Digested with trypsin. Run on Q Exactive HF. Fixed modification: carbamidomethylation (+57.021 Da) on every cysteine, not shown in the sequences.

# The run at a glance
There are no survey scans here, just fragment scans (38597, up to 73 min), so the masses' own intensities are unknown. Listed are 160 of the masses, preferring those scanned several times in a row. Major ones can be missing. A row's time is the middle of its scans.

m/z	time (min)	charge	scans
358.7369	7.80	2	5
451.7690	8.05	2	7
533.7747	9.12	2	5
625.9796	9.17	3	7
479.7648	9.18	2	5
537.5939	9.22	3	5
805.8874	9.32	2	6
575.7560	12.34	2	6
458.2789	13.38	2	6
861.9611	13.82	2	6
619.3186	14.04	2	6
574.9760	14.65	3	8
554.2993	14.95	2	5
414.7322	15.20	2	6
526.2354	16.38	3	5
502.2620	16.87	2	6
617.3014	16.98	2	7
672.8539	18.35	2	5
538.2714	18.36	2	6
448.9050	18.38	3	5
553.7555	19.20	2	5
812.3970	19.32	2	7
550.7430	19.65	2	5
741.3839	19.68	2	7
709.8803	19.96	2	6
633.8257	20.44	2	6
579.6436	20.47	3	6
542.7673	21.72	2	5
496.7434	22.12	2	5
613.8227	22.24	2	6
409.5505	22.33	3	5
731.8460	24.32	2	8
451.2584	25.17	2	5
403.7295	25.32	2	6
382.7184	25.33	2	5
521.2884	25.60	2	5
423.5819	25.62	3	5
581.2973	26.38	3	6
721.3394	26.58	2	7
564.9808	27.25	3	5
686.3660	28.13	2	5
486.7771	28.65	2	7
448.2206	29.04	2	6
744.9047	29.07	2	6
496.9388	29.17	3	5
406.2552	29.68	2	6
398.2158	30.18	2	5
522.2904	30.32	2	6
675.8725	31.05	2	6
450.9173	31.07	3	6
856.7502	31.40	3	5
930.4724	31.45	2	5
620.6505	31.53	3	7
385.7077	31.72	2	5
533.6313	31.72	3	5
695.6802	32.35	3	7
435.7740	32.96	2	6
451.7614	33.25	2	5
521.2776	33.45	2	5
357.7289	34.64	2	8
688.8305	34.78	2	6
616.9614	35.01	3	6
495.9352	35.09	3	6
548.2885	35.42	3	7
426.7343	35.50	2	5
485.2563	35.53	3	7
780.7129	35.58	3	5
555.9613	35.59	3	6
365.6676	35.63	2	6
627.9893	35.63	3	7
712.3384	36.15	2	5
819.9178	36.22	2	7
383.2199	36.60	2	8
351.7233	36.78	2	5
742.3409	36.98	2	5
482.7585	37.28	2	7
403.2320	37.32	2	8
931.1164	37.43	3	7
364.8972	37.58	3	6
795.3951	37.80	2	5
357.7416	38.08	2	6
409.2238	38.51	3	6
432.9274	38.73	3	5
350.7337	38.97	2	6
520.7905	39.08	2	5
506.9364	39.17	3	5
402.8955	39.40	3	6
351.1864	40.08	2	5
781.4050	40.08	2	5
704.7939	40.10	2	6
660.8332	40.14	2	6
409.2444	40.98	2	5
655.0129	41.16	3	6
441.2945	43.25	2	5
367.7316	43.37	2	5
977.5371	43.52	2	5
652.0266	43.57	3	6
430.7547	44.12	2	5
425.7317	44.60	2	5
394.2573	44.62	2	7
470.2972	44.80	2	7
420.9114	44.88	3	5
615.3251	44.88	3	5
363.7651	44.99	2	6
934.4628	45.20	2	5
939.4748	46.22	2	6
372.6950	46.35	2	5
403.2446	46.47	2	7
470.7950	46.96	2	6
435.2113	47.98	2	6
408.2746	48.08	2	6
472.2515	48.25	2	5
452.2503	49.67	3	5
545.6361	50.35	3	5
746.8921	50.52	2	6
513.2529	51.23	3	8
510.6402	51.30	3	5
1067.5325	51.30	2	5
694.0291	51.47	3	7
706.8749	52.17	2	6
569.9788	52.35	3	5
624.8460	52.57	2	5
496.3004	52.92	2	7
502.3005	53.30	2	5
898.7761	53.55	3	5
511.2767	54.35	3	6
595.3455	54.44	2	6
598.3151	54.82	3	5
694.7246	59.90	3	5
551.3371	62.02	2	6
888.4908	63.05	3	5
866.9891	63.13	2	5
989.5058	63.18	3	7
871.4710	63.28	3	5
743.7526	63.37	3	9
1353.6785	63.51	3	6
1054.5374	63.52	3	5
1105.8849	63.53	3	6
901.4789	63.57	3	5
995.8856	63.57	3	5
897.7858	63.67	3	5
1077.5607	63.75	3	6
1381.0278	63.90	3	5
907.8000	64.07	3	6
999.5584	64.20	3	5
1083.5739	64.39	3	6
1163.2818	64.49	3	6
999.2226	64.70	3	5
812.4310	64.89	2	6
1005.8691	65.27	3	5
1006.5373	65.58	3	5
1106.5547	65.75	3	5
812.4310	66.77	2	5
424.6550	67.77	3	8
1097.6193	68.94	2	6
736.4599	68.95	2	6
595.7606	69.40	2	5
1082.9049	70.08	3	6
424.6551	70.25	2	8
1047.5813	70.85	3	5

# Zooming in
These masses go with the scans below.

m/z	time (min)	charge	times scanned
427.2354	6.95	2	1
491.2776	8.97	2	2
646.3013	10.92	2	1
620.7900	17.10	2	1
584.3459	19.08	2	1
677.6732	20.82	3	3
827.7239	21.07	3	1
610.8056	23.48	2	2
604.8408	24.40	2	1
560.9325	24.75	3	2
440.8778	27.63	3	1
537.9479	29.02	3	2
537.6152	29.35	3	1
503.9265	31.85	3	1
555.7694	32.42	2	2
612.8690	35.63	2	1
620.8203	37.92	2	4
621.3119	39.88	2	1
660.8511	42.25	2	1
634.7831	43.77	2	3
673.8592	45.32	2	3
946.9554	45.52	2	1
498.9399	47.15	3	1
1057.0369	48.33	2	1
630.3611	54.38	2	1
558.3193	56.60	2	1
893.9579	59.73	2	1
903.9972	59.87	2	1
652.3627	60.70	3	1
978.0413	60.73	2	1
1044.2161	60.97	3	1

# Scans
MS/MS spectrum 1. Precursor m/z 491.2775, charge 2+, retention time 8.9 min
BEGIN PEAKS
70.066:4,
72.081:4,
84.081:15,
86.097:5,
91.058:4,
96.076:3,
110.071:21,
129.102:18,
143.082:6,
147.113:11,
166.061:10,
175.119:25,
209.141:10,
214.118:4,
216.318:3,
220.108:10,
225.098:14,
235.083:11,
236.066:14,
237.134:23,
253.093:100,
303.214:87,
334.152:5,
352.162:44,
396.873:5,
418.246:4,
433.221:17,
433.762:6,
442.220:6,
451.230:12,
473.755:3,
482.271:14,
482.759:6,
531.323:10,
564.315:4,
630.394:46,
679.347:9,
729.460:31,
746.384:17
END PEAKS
Suggested sequence: DHVVIDKR (very strong, 99%)
Assignments: 72.08 [Imm-V], 84.08 [Imm-K-NH3], 86.10 [Imm-L/I], 110.07 [Imm-H], 175.12 [y1], 209.14 [int(HV-CO)], 225.10 [a2], 235.08 [b2-H2O], 237.13 [int(HV)], 253.09 [b2], 303.21 [y2], 334.15 [b3-H2O], 352.16 [b3], 418.25 [y3], 433.22 [b4-H2O], 433.76 [y7²⁺], 451.23 [b4], 482.27 [parent-H2O²⁺], 482.76 [parent-NH3²⁺], 531.32 [y4], 564.32 [b5], 630.39 [y5], 679.35 [b6], 729.46 [y6]

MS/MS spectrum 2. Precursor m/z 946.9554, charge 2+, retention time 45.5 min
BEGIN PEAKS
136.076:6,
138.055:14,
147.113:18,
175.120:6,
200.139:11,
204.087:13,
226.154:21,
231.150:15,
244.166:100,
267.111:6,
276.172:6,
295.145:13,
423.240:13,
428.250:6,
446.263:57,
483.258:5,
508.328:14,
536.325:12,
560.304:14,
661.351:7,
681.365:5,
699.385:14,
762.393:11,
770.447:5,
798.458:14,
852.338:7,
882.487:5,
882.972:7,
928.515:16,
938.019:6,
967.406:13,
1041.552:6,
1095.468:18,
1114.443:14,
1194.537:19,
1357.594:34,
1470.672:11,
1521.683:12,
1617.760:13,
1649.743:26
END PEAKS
Suggested sequence: KFFIYVQDYNESDPK (very strong, 99%)
Assignments: 136.08 [Imm-Y], 147.11 [y1], 226.15 [y2-H2O], 244.17 [y2], 276.17 [b2], 295.15 [int(FF)], 423.24 [b3], 508.33 [a4], 536.33 [b4], 699.39 [b5], 798.46 [b6], 967.41 [y8], 1041.55 [b8], 1095.47 [y9], 1194.54 [y10], 1357.59 [y11], 1470.67 [y12], 1617.76 [y13], 1649.74 [b13]

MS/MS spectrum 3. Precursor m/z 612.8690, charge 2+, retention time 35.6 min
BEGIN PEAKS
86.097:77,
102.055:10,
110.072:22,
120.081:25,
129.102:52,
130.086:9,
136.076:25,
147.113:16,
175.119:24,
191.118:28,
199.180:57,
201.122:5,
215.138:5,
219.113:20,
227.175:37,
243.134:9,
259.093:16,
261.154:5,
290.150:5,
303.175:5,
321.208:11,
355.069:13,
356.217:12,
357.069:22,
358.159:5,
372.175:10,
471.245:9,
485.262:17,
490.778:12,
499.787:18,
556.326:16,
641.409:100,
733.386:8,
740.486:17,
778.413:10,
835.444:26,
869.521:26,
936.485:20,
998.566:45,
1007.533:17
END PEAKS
Suggested sequence: LLEEVPKLQR (very strong, 99%)
Assignments: 86.10 [Imm-L/I], 102.06 [Imm-E], 175.12 [y1], 199.18 [a2], 215.14 [int(LE-CO)], 227.18 [b2], 243.13 [int(LE)], 259.09 [int(EE)], 303.18 [y2], 321.21 [y5²⁺], 356.22 [b3], 358.16 [int(EEV)], 372.18 [int(LEE)], 471.25 [int(LEEV)], 485.26 [b4], 490.78 [y8-H2O²⁺], 499.79 [y8²⁺], 556.33 [y9²⁺], 641.41 [y5], 740.49 [y6], 869.52 [y7], 998.57 [y8]
Likely also present: AFATGGYAAIQR (2+, m/z 613.32): 219.11 [b2], 290.15 [b3], 835.44 [y8], 936.49 [y9], 1007.53 [y10]

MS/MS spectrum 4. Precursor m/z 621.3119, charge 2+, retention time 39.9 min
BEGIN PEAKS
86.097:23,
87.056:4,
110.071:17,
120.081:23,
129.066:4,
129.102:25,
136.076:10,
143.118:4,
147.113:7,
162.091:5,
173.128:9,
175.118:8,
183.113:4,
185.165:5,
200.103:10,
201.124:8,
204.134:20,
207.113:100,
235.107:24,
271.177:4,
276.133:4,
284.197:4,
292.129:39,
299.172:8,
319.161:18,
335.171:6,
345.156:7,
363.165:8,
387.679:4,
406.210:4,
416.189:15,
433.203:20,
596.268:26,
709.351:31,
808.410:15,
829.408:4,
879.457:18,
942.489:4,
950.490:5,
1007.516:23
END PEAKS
Suggested sequence: SFGAAVIYNN(deam)GK (very strong, 99%)
Assignments: 86.10 [Imm-L/I], 87.06 [Imm-N], 120.08 [Imm-F], 129.07 [int(GA)], 129.10 [y1-H2O], 136.08 [Imm-Y], 147.11 [y1], 200.10 [int(GAA)], 204.13 [y2], 207.11 [a2], 235.11 [b2], 276.13 [int(FGA)], 284.20 [int(AVI)], 292.13 [b3], 299.17 [int(GAAV)], 319.16 [y3], 335.17 [a4], 345.16 [b4-H2O], 363.17 [b4], 416.19 [b5-H2O], 433.20 [y4], 596.27 [y5], 709.35 [y6], 879.46 [y8], 950.49 [y9], 1007.52 [y10]

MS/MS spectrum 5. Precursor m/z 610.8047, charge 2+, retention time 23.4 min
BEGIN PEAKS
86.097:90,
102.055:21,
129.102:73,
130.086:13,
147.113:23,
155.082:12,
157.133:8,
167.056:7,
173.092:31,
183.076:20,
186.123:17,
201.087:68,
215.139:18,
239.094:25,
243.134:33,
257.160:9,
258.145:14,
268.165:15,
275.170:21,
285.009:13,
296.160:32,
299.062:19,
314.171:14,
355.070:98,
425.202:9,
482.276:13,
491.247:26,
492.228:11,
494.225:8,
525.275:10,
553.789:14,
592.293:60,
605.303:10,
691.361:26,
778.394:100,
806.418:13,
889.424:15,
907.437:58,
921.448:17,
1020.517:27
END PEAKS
Suggested sequence: EALESVTSEQK (very strong, 99%)
Assignments: 86.10 [Imm-L/I], 102.06 [a1], 129.10 [y1-H2O], 130.09 [y1-NH3], 147.11 [y1], 173.09 [a2], 183.08 [b2-H2O], 201.09 [b2], 215.14 [int(LE-CO)], 243.13 [int(LE)], 257.16 [y2-H2O], 258.15 [y2-NH3], 275.17 [y2], 296.16 [b3-H2O], 314.17 [b3], 425.20 [b4-H2O], 491.25 [y4], 592.29 [y5], 691.36 [y6], 778.39 [y7], 889.42 [y8-H2O], 907.44 [y8], 1020.52 [y9]

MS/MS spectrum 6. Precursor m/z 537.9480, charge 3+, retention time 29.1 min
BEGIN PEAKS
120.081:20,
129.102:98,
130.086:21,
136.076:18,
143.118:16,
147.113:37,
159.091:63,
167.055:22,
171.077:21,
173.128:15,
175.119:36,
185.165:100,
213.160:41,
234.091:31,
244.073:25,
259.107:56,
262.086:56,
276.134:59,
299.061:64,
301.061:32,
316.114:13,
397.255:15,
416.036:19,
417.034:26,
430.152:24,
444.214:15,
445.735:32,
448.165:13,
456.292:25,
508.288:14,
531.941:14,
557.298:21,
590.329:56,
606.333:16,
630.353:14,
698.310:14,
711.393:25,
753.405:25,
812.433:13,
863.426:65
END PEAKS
Suggested sequence: KAEDLAGNTWQHLK at M+1 (strong, 90%)
Assignments: 129.10 [y1-H2O], 130.09 [y1-NH3], 147.11 [y1], 159.09 [Imm-W], 397.26 [y3], 444.21 [b4], 508.29 [y4-NH3], 531.94 [parent-NH3³⁺], 557.30 [b5], 711.39 [y5], 812.43 [y6]

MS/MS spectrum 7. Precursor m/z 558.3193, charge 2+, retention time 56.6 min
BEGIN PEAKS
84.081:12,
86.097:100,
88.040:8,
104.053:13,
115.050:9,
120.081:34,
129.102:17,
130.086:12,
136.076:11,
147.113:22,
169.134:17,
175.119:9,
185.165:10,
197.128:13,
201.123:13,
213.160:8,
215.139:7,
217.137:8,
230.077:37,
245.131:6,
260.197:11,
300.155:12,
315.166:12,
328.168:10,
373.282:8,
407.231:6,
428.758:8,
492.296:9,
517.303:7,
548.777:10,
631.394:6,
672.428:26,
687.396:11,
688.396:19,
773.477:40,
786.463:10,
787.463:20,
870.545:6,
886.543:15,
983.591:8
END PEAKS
Suggested sequence: GGDITLGELLK (strong, 85%); GGDLTLGELLK (very weak, 15%)
The sequence fits with Ile and with Leu.
Assignments for the leading candidate: 84.08 [Imm-K-NH3], 86.10 [Imm-L/I], 88.04 [Imm-D], 115.05 [b2], 129.10 [y1-H2O], 130.09 [y1-NH3], 147.11 [y1], 197.13 [int(IT-H2O)], 215.14 [int(IT)], 230.08 [b3], 260.20 [y2], 300.16 [int(LGE)], 373.28 [y3], 492.30 [y9-H2O²⁺], 672.43 [y6], 773.48 [y7]

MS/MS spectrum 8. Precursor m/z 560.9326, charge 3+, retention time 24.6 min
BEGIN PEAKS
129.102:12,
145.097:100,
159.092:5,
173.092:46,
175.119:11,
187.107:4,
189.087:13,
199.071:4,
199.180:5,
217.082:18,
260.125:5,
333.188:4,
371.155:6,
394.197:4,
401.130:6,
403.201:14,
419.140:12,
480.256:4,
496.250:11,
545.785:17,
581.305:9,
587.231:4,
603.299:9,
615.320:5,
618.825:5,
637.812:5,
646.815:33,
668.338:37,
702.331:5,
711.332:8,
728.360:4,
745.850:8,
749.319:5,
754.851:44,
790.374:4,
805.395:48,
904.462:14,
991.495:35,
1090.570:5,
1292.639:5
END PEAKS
Suggested sequence: TASESDVSVHSTFASR (very strong, 99%)
Assignments: 145.10 [a2], 173.09 [b2], 175.12 [y1], 187.11 [int(VS)], 189.09 [int(ST)], 199.07 [int(SE-H2O)], 217.08 [int(SE)], 260.13 [b3], 333.19 [y3], 371.16 [b4-H2O], 394.20 [y7-H2O²⁺], 403.20 [y7²⁺], 419.14 [int(SESD)], 480.26 [y4], 496.25 [y9²⁺], 545.79 [y10²⁺], 581.31 [y5], 603.30 [y11²⁺], 637.81 [y12-H2O²⁺], 646.82 [y12²⁺], 668.34 [y6], 702.33 [y13-H2O²⁺], 711.33 [y13²⁺], 745.85 [y14-H2O²⁺], 754.85 [y14²⁺], 790.37 [y15²⁺], 805.40 [y7], 904.46 [y8], 991.50 [y9], 1090.57 [y10]

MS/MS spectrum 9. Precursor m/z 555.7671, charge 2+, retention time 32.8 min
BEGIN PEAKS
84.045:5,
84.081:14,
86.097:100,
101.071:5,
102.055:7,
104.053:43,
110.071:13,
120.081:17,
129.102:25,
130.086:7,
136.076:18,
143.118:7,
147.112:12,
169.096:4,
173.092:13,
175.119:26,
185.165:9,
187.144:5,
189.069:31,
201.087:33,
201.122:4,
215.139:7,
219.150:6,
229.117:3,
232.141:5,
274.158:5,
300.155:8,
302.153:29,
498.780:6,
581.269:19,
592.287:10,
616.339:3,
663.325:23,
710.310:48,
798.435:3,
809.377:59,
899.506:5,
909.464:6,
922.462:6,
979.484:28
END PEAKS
Suggested sequence: MGIVENYER (very strong, 99%)
Assignments: 84.05 [Imm-E-H2O], 86.10 [Imm-L/I], 102.06 [Imm-E], 104.05 [Imm-M], 136.08 [Imm-Y], 175.12 [y1], 189.07 [b2], 201.12 [int(VE-CO)], 229.12 [int(VE)], 274.16 [a3], 302.15 [b3], 581.27 [y4], 710.31 [y5], 809.38 [y6], 922.46 [y7], 979.48 [y8]

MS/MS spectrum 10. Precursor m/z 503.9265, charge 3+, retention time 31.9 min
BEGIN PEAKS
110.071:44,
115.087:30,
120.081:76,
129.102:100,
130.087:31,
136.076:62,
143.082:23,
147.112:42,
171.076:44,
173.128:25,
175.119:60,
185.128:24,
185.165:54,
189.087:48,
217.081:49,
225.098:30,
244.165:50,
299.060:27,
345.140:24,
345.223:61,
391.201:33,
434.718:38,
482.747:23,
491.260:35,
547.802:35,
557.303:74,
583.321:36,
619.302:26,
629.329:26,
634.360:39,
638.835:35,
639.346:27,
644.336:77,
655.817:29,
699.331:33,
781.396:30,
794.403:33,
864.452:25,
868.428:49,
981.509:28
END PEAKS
Suggested sequence: TDQAILSHSPDLGR (very strong, 99%)
Assignments: 110.07 [Imm-H], 175.12 [y1], 185.13 [int(AI)], 189.09 [a2], 217.08 [b2], 225.10 [int(SH)], 345.14 [b3], 345.22 [y3], 391.20 [y7²⁺], 434.72 [y8²⁺], 482.75 [y9-NH3²⁺], 491.26 [y9²⁺], 547.80 [y10²⁺], 557.30 [y5], 583.32 [y11²⁺], 638.84 [y12-NH3²⁺], 644.34 [y6], 781.40 [y7], 868.43 [y8], 981.51 [y9]

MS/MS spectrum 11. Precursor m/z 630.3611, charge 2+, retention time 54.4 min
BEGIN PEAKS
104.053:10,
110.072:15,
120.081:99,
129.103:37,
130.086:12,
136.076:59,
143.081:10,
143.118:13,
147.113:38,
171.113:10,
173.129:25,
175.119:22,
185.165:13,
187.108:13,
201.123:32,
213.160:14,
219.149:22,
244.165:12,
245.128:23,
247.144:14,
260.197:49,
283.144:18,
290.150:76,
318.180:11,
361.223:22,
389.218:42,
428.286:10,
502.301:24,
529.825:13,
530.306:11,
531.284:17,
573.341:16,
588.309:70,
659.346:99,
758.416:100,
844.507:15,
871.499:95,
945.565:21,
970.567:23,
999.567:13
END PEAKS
Suggested sequence: AAFVLVAGGLGER (very strong, 99%)
Assignments: 120.08 [Imm-F], 143.08 [b2], 143.12 [int(VA-CO)], 171.11 [int(VA)], 175.12 [y1], 185.17 [int(VL-CO)], 213.16 [int(VL)], 219.15 [int(FV-CO)], 247.14 [int(FV)], 290.15 [b3], 318.18 [int(AFV)], 361.22 [a4], 389.22 [b4], 502.30 [b5], 531.28 [y5], 588.31 [y6], 659.35 [y7], 758.42 [y8], 871.50 [y9], 970.57 [y10]

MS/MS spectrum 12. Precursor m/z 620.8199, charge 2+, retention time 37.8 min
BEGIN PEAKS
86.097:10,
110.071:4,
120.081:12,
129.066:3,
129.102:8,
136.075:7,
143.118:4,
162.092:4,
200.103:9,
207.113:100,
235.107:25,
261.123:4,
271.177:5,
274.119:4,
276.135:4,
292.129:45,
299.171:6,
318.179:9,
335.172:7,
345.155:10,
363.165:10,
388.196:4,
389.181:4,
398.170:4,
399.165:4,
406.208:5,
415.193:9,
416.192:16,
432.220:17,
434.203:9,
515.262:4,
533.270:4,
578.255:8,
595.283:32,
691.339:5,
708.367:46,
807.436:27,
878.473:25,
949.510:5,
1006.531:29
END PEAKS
Against scan 4, the neutral mass is about 0.98 Da lighter. Recurring here: scan 4's b2, b3 and b4. Moved by the same mass: scan 4's y3 to 318.18, y4 to 432.22, y5 to 595.28, y6 to 708.37, y8 to 878.47.
Suggested sequence: SFGAAVIYNNGK (very strong, 99%)
Assignments: 86.10 [Imm-L/I], 120.08 [Imm-F], 129.07 [int(GA)], 129.10 [y1-H2O], 136.08 [Imm-Y], 200.10 [int(GAA)], 207.11 [a2], 235.11 [b2], 274.12 [b3-H2O], 276.14 [int(FGA)], 292.13 [b3], 299.17 [int(GAAV)], 318.18 [y3], 335.17 [a4], 345.16 [b4-H2O], 363.17 [b4], 406.21 [a5], 415.19 [y4-NH3], 416.19 [b5-H2O], 432.22 [y4], 434.20 [b5], 515.26 [b6-H2O], 533.27 [b6], 578.26 [y5-NH3], 595.28 [y5], 691.34 [y6-NH3], 708.37 [y6], 807.44 [y7], 878.47 [y8], 949.51 [y9], 1006.53 [y10]

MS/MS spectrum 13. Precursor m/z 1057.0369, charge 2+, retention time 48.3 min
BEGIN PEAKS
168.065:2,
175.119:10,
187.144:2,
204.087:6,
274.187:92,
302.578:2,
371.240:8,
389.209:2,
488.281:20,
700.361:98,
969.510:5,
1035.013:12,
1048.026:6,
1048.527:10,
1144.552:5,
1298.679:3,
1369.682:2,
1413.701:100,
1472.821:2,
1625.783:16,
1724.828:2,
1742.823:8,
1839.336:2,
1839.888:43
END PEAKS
Suggested sequence: TIRPCLVELSEDPDVDVR (strong, 90%)
Assignments: 175.12 [y1], 187.14 [a2], 274.19 [y2], 371.24 [b3], 389.21 [y3], 488.28 [y4], 700.36 [y6], 969.51 [b8], 1048.03 [parent-H2O²⁺], 1048.53 [parent-NH3²⁺], 1144.55 [y10], 1298.68 [b11], 1413.70 [b12], 1625.78 [b14], 1742.82 [y15], 1839.89 [b16]

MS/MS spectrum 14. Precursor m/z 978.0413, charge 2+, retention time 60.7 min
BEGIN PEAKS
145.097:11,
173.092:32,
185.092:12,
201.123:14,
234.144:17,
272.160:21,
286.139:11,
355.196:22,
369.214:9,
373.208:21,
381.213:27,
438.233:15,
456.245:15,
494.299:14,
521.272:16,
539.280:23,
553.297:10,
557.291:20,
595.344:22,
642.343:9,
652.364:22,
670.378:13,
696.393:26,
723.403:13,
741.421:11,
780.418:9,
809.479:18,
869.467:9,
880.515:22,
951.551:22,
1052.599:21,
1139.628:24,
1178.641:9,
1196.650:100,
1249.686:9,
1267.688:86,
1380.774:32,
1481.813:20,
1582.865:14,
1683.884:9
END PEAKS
Suggested sequence: TAVTTTLAGSTAALTTLFSK (very strong, 99%)
Assignments: 145.10 [a2], 173.09 [b2], 201.12 [int(VT)], 234.14 [y2], 272.16 [b3], 355.20 [b4-H2O], 373.21 [b4], 381.21 [y3], 456.25 [b5-H2O], 494.30 [y4], 557.29 [b6-H2O], 595.34 [y5], 670.38 [b7-H2O], 696.39 [y6], 741.42 [y15²⁺], 809.48 [y7], 880.52 [y8], 951.55 [y9], 1052.60 [y10], 1139.63 [y11], 1178.64 [y12-H2O], 1196.65 [y12], 1249.69 [y13-H2O], 1267.69 [y13], 1380.77 [y14], 1481.81 [y15], 1582.87 [y16]

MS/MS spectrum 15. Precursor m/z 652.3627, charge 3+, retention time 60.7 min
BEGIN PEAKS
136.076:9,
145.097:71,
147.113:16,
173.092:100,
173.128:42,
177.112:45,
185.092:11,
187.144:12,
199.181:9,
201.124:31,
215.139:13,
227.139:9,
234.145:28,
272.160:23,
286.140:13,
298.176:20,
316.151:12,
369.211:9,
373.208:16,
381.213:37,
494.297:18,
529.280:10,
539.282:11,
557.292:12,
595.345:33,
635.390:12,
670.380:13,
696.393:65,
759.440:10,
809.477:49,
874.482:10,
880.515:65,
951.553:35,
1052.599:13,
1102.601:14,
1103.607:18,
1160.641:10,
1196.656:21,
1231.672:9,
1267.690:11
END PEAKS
Same neutral mass as scan 14, in a different charge state and at about the same time. Shared peaks include that scan's y5, y6, y7, y8, y9, y10, y12 and y13.
Suggested sequence: TAVTTTLAGSTAALTTLFSK (very strong, 99%)
Assignments: 145.10 [a2], 147.11 [y1], 173.09 [b2], 173.13 [int(VT-CO)], 187.14 [int(TL-CO)], 201.12 [int(VT)], 215.14 [int(TL)], 234.15 [y2], 272.16 [b3], 298.18 [y5²⁺], 373.21 [b4], 381.21 [y3], 494.30 [y4], 557.29 [b6-H2O], 595.35 [y5], 670.38 [b7-H2O], 696.39 [y6], 809.48 [y7], 880.52 [y8], 951.55 [y9], 1052.60 [y10], 1196.66 [y12], 1267.69 [y13]

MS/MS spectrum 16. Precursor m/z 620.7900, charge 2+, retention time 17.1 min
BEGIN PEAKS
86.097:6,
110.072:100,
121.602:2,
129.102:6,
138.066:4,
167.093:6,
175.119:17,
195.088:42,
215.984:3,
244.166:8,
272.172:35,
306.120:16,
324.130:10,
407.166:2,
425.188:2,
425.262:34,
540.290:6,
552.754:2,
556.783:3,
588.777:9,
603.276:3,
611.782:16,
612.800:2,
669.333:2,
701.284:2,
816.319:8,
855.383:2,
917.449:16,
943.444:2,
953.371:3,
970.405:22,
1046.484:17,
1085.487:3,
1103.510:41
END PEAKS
Suggested sequence: HGETFEDHLR (weak, 50%); HGETFEDHIR (weak, 50%)
The sequence fits with Ile and with Leu.
Assignments for the leading candidate: 86.10 [Imm-L/I], 110.07 [Imm-H], 167.09 [a2], 175.12 [y1], 195.09 [b2], 306.12 [b3-H2O], 324.13 [b3], 407.17 [b4-H2O], 425.26 [y3], 540.29 [y4], 611.78 [parent-H2O²⁺], 669.33 [y5], 701.28 [b6], 816.32 [b7], 917.45 [y7], 953.37 [b8], 1046.48 [y8], 1085.49 [y9-H2O], 1103.51 [y9]

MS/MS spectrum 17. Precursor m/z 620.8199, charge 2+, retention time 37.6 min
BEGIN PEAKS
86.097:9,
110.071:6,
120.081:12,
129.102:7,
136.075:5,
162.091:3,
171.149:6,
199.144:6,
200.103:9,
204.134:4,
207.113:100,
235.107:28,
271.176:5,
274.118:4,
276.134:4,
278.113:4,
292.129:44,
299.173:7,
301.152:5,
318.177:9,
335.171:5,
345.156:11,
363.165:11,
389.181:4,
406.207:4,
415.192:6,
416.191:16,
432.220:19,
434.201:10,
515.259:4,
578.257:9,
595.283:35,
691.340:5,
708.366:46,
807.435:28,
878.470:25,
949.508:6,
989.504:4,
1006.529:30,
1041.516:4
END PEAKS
Same precursor as scan 12 and at about the same time. The peaks in common include that scan's y3, y4, y5, y6, y7, y8, y9 and y10.
Suggested sequence: SFGAAVIYNNGK (very strong, 99%)
Assignments: 86.10 [Imm-L/I], 120.08 [Imm-F], 129.10 [y1-H2O], 136.08 [Imm-Y], 200.10 [int(GAA)], 204.13 [y2], 207.11 [a2], 235.11 [b2], 274.12 [b3-H2O], 276.13 [int(FGA)], 278.11 [int(YN)], 292.13 [b3], 299.17 [int(GAAV)], 301.15 [y3-NH3], 318.18 [y3], 335.17 [a4], 345.16 [b4-H2O], 363.17 [b4], 406.21 [a5], 415.19 [y4-NH3], 416.19 [b5-H2O], 432.22 [y4], 434.20 [b5], 515.26 [b6-H2O], 578.26 [y5-NH3], 595.28 [y5], 691.34 [y6-NH3], 708.37 [y6], 807.44 [y7], 878.47 [y8], 949.51 [y9], 989.50 [y10-NH3], 1006.53 [y10]

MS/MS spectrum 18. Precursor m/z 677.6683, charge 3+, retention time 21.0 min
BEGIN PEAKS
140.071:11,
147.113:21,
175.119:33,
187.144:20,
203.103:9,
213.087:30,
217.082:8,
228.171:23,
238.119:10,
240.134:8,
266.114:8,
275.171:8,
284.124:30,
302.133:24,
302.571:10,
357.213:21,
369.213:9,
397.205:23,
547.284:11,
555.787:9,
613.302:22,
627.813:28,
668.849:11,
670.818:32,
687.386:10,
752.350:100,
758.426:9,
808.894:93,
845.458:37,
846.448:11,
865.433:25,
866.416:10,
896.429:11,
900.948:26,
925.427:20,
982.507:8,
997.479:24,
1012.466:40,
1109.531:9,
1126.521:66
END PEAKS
Suggested sequence: ETALLYDDQHSAAANKQR (very strong, 99%)
Assignments: 175.12 [y1], 203.10 [a2], 213.09 [b2-H2O], 284.12 [b3-H2O], 302.13 [b3], 397.21 [b4-H2O], 547.28 [y10-NH3²⁺], 555.79 [y10²⁺], 613.30 [y11²⁺], 670.82 [y12²⁺], 687.39 [y6], 752.35 [y13²⁺], 758.43 [y7], 808.89 [y14²⁺], 845.46 [y8], 865.43 [y15²⁺], 900.95 [y16²⁺], 982.51 [y9]

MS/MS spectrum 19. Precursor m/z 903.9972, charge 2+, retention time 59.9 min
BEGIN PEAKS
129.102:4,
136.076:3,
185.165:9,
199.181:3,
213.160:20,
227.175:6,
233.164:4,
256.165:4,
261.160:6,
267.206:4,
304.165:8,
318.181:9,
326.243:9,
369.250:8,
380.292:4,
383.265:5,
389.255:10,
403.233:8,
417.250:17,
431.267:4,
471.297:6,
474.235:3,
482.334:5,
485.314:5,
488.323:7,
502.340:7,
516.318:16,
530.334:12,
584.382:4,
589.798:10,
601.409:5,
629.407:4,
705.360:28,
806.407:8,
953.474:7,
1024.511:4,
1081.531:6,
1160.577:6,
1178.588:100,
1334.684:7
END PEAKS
Suggested sequence: VIIFGVPGAFTPTCSLK (very strong, 99%)
Assignments: 129.10 [y1-H2O], 185.17 [a2], 199.18 [int(II-CO)], 213.16 [b2], 227.18 [int(II)], 233.16 [int(IF-CO)], 261.16 [int(IF)], 304.17 [int(FGV)], 318.18 [int(IFG)], 326.24 [b3], 417.25 [int(IFGV)], 431.27 [int(IIFG)], 474.24 [int(PGAFT)], 502.34 [a5], 530.33 [b5], 589.80 [y11²⁺], 601.41 [a6], 629.41 [b6], 705.36 [y6], 806.41 [y7], 953.47 [y8], 1024.51 [y9], 1081.53 [y10], 1160.58 [y11-H2O], 1178.59 [y11], 1334.68 [y13]

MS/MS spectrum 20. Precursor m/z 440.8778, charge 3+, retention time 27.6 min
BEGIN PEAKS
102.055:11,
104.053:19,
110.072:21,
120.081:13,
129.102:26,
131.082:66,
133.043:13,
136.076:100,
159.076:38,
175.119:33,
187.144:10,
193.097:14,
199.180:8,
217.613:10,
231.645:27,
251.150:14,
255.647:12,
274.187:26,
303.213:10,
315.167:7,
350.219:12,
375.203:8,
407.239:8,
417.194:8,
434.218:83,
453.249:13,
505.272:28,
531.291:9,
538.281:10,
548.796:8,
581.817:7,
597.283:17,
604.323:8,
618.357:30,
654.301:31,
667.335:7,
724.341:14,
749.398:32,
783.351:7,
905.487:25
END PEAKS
Suggested sequence: VLHGMEGYCVR (very strong, 99%)
Assignments: 102.06 [Imm-E], 104.05 [Imm-M], 110.07 [Imm-H], 133.04 [Imm-C(cam)], 136.08 [Imm-Y], 175.12 [y1], 217.61 [y3²⁺], 251.15 [int(LH)], 274.19 [y2], 350.22 [b3], 407.24 [b4], 417.19 [y3-NH3], 434.22 [y3], 538.28 [b5], 597.28 [y4], 654.30 [y5], 724.34 [b7], 783.35 [y6]

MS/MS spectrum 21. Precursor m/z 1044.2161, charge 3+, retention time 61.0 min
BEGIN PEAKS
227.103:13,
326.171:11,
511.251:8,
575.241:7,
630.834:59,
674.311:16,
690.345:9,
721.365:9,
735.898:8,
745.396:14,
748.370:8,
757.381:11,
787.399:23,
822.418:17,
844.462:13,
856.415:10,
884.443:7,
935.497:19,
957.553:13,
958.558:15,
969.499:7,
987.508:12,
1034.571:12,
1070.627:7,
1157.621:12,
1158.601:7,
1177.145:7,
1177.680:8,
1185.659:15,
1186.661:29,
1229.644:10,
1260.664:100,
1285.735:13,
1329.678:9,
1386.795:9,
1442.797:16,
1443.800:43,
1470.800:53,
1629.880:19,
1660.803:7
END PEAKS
Suggested sequence: unknown

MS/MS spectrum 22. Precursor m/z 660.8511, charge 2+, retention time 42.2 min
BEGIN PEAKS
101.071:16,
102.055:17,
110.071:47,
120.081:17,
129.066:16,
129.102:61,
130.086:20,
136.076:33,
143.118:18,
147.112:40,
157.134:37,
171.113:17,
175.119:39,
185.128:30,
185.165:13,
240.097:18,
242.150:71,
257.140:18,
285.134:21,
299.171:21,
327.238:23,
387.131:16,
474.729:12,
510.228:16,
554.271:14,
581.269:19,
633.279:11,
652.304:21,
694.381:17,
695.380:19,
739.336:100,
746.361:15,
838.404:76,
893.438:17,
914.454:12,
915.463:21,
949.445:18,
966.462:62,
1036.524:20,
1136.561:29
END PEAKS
Suggested sequence: ALGLQVSAAGYDR (very strong, 99%)
Assignments: 101.07 [Imm-Q], 129.07 [int(AG)], 136.08 [Imm-Y], 143.12 [int(LG-CO)], 157.13 [a2], 171.11 [int(LG)], 175.12 [y1], 185.13 [b2], 242.15 [b3], 299.17 [int(GLQ)], 474.73 [y9-H2O²⁺], 510.23 [y4], 581.27 [y5], 652.30 [y6], 739.34 [y7], 838.40 [y8], 966.46 [y9], 1136.56 [y11]

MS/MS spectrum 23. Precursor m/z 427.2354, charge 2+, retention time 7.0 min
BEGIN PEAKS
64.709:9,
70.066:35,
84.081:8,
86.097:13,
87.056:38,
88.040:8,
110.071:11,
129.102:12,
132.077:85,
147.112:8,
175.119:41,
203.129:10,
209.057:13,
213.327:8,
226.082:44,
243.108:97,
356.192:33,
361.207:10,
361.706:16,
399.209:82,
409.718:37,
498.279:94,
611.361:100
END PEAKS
Suggested sequence: NQLVSHR (strong, 90%)
Assignments: 86.10 [Imm-L/I], 87.06 [a1], 110.07 [Imm-H], 175.12 [y1], 226.08 [b2-NH3], 243.11 [b2], 356.19 [b3], 361.21 [y6-H2O²⁺], 399.21 [y3], 498.28 [y4], 611.36 [y5]

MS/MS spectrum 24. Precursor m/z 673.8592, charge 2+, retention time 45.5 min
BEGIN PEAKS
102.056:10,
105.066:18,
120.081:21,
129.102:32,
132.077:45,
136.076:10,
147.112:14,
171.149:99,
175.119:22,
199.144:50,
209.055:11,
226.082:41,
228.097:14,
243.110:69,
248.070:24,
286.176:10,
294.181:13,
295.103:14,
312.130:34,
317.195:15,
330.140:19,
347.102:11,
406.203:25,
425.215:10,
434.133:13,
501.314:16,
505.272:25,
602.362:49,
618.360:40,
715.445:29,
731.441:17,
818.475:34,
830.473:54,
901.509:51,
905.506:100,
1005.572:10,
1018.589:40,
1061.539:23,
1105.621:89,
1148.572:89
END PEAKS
Suggested sequence: VVSCADITAIAAR (very strong, 99%)
Assignments: 171.15 [a2], 175.12 [y1], 199.14 [b2], 286.18 [b3], 317.20 [y3], 347.10 [int(CAD)], 434.13 [int(SCAD)], 501.31 [y5], 602.36 [y6], 715.45 [y7], 830.47 [y8], 901.51 [y9], 1061.54 [y10], 1148.57 [y11]

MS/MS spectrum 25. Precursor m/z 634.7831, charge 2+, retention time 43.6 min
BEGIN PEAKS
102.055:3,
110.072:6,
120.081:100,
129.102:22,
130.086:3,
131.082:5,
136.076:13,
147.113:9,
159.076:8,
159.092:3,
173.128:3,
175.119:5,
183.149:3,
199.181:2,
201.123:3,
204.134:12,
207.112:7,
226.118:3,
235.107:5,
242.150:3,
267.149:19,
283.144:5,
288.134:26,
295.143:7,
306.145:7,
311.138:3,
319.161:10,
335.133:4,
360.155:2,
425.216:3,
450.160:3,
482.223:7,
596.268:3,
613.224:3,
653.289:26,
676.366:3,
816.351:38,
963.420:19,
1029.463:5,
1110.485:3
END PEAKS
Suggested sequence: AFSFYGNYDGK (moderate, 75%); other (very weak, 25%)
Assignments: 120.08 [Imm-F], 129.10 [y1-H2O], 130.09 [y1-NH3], 136.08 [Imm-Y], 147.11 [y1], 204.13 [y2], 207.11 [int(FS-CO)], 235.11 [int(FS)], 283.14 [int(FY-CO)], 288.13 [b3-H2O], 306.15 [b3], 311.14 [int(FY)], 319.16 [y3], 335.13 [int(YGN)], 450.16 [int(GNYD)], 482.22 [y4], 596.27 [y5], 653.29 [y6], 816.35 [y7], 963.42 [y8]

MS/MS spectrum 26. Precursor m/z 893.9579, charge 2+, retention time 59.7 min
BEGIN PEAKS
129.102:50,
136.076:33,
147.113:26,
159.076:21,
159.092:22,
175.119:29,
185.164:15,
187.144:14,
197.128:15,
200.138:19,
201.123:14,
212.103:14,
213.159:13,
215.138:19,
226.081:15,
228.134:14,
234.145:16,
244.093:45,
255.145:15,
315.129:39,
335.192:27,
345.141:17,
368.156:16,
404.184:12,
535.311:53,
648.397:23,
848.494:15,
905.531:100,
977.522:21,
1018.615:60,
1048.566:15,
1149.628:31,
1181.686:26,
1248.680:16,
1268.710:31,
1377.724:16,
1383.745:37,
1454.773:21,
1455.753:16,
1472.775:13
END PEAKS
Suggested sequence: SSSAADSYIGSLISLTSK (very strong, 99%)
Assignments: 129.10 [y1-H2O], 136.08 [Imm-Y], 147.11 [y1], 159.08 [int(SA)], 187.14 [int(LT-CO)], 197.13 [int(LT-H2O)], 201.12 [int(SL)], 215.14 [int(LT)], 234.15 [y2], 244.09 [b3-H2O], 315.13 [b4-H2O], 335.19 [y3], 345.14 [int(SAAD)], 404.18 [b5], 535.31 [y5], 648.40 [y6], 848.49 [y8], 905.53 [y9], 1018.62 [y10], 1181.69 [y11], 1268.71 [y12], 1383.75 [y13], 1454.77 [y14]

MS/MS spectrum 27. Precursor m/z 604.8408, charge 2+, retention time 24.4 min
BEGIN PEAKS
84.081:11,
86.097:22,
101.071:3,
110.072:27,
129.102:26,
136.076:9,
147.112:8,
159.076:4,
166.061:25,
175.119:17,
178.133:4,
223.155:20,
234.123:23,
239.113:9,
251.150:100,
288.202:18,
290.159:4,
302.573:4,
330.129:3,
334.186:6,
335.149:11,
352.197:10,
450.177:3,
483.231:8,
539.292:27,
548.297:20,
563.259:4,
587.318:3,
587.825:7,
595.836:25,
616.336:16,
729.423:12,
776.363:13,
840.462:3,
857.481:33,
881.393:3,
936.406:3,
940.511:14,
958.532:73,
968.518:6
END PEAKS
Suggested sequence: LHTQLAQEIR (very strong, 99%)
Assignments: 86.10 [Imm-L/I], 101.07 [Imm-Q], 110.07 [Imm-H], 175.12 [y1], 223.16 [a2], 239.11 [int(HT)], 251.15 [b2], 288.20 [y2], 334.19 [b3-H2O], 352.20 [b3], 539.29 [y9-H2O²⁺], 548.30 [y9²⁺], 595.84 [parent-H2O²⁺], 616.34 [y5], 729.42 [y6], 840.46 [y7-NH3], 857.48 [y7], 940.51 [y8-H2O], 958.53 [y8]

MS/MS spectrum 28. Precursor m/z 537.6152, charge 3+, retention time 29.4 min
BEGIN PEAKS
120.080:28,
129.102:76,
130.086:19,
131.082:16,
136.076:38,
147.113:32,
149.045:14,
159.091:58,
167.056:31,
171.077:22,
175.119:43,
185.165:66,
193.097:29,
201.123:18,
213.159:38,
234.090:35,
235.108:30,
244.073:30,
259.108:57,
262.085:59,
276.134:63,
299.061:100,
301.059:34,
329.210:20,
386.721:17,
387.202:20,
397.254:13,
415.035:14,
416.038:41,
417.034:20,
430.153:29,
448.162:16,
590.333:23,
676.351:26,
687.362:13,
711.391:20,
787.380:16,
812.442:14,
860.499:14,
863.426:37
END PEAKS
Suggested sequence: KAEDLAGNTWQHLK (strong, 90%)
Assignments: 129.10 [y1-H2O], 130.09 [y1-NH3], 147.11 [y1], 159.09 [Imm-W], 397.25 [y3], 711.39 [y5], 812.44 [y6]

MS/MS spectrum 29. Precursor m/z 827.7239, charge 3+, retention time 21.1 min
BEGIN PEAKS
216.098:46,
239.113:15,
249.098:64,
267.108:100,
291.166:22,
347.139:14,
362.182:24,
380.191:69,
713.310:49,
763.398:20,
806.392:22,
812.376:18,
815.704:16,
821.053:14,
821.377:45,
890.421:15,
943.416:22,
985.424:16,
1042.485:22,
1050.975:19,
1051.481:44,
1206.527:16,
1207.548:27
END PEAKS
Suggested sequence: EHIIKN(deam)HDGHQEVMVGYSDSGK (weak, 45%); EHIIKNHDGHQEVMVGYSDSGK at M+1 (very weak, 35%); EHIIKNHDGHQ(deam)EVMVGYSDSGK (very weak, 10%)
A deamidated peptide is hard to tell from a heavier isotope of the unmodified one.
Assignments for the leading candidate: 239.11 [a2], 249.10 [b2-H2O], 267.11 [b2], 291.17 [y3], 362.18 [b3-H2O], 380.19 [b3], 713.31 [y7], 812.38 [y8], 943.42 [y9], 1042.49 [y10], 1051.48 [y19²⁺]

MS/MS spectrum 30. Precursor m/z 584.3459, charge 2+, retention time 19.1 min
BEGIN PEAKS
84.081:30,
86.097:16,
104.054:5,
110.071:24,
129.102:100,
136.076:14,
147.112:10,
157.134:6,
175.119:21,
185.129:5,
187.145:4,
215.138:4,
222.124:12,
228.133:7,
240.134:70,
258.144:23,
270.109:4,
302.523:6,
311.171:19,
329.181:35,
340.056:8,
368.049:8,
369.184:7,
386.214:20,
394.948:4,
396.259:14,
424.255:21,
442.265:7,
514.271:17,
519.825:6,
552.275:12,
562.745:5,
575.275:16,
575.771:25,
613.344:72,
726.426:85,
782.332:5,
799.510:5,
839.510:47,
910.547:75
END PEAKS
Suggested sequence: EKAIIVQPNR (very strong, 99%)
Assignments: 84.08 [Imm-K-NH3], 86.10 [Imm-L/I], 157.13 [int(AI-CO)], 175.12 [y1], 185.13 [int(AI)], 228.13 [int(VQ)], 240.13 [b2-H2O], 258.14 [b2], 311.17 [b3-H2O], 329.18 [b3], 369.18 [y3-NH3], 386.21 [y3], 424.26 [b4-H2O], 442.27 [b4], 514.27 [y4], 519.83 [y9²⁺], 613.34 [y5], 726.43 [y6], 839.51 [y7], 910.55 [y8]

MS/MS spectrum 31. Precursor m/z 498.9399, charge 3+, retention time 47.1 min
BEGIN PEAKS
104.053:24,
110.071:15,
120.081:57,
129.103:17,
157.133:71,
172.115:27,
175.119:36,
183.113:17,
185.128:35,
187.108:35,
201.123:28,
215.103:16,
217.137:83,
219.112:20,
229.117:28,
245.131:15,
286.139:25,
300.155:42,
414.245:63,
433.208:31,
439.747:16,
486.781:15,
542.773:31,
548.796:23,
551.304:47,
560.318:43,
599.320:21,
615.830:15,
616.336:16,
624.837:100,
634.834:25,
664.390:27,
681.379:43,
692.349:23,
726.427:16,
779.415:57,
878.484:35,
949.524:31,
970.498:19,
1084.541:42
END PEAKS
Suggested sequence: IADVFAVDIHPAAR (very strong, 99%)
Assignments: 110.07 [Imm-H], 120.08 [Imm-F], 157.13 [a2], 175.12 [y1], 185.13 [b2], 187.11 [int(DV-CO)], 201.12 [int(DI-CO)], 215.10 [int(DV)], 219.11 [int(FA)], 229.12 [int(DI)], 286.14 [int(ADV)], 300.16 [b3], 414.25 [y4], 433.21 [int(ADVF)], 439.75 [y8²⁺], 548.80 [y10²⁺], 551.30 [y5], 599.32 [b6-H2O], 664.39 [y6], 779.42 [y7], 878.48 [y8], 949.52 [y9]

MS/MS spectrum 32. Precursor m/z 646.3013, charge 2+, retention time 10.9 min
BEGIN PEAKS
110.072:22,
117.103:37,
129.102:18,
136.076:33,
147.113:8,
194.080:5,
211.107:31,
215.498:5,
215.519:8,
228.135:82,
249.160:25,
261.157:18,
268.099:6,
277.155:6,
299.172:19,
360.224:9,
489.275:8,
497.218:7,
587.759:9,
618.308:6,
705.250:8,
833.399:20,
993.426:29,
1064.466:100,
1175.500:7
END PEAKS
Suggested sequence: VQACSQEEVNK (very strong, 99%)
Assignments: 129.10 [y1-H2O], 147.11 [y1], 211.11 [b2-NH3], 228.14 [b2], 261.16 [y2], 299.17 [b3], 360.22 [y3], 497.22 [y8²⁺], 587.76 [y10-H2O²⁺], 618.31 [y5], 833.40 [y7], 993.43 [y8], 1064.47 [y9], 1175.50 [y10-NH3]

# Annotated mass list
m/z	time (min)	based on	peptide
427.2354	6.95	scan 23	NQLVSHR
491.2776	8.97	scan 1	DHVVIDKR
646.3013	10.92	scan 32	VQACSQEEVNK
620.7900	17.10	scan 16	HGETFEDHLR (I or L uncertain)
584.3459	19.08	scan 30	EKAIIVQPNR
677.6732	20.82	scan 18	ETALLYDDQHSAAANKQR
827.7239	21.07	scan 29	EHIIKN(deam)HDGHQEVMVGYSDSGK (uncertain)
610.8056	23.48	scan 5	EALESVTSEQK
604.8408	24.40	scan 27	LHTQLAQEIR
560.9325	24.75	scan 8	TASESDVSVHSTFASR
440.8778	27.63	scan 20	VLHGMEGYCVR
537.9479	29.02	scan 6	KAEDLAGNTWQHLK at M+1
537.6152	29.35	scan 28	KAEDLAGNTWQHLK
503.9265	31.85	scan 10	TDQAILSHSPDLGR
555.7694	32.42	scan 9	MGIVENYER
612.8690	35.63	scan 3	LLEEVPKLQR
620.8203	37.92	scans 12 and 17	SFGAAVIYNNGK
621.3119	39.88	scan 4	SFGAAVIYNN(deam)GK
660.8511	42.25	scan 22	ALGLQVSAAGYDR
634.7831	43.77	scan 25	AFSFYGNYDGK (uncertain)
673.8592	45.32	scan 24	VVSCADITAIAAR
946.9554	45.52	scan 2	KFFIYVQDYNESDPK
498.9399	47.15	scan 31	IADVFAVDIHPAAR
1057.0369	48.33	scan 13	TIRPCLVELSEDPDVDVR
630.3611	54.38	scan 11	AAFVLVAGGLGER
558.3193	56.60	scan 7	GGDITLGELLK
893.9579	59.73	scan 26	SSSAADSYIGSLISLTSK
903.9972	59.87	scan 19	VIIFGVPGAFTPTCSLK
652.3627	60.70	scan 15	TAVTTTLAGSTAALTTLFSK
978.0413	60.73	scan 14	TAVTTTLAGSTAALTTLFSK
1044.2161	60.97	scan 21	unknown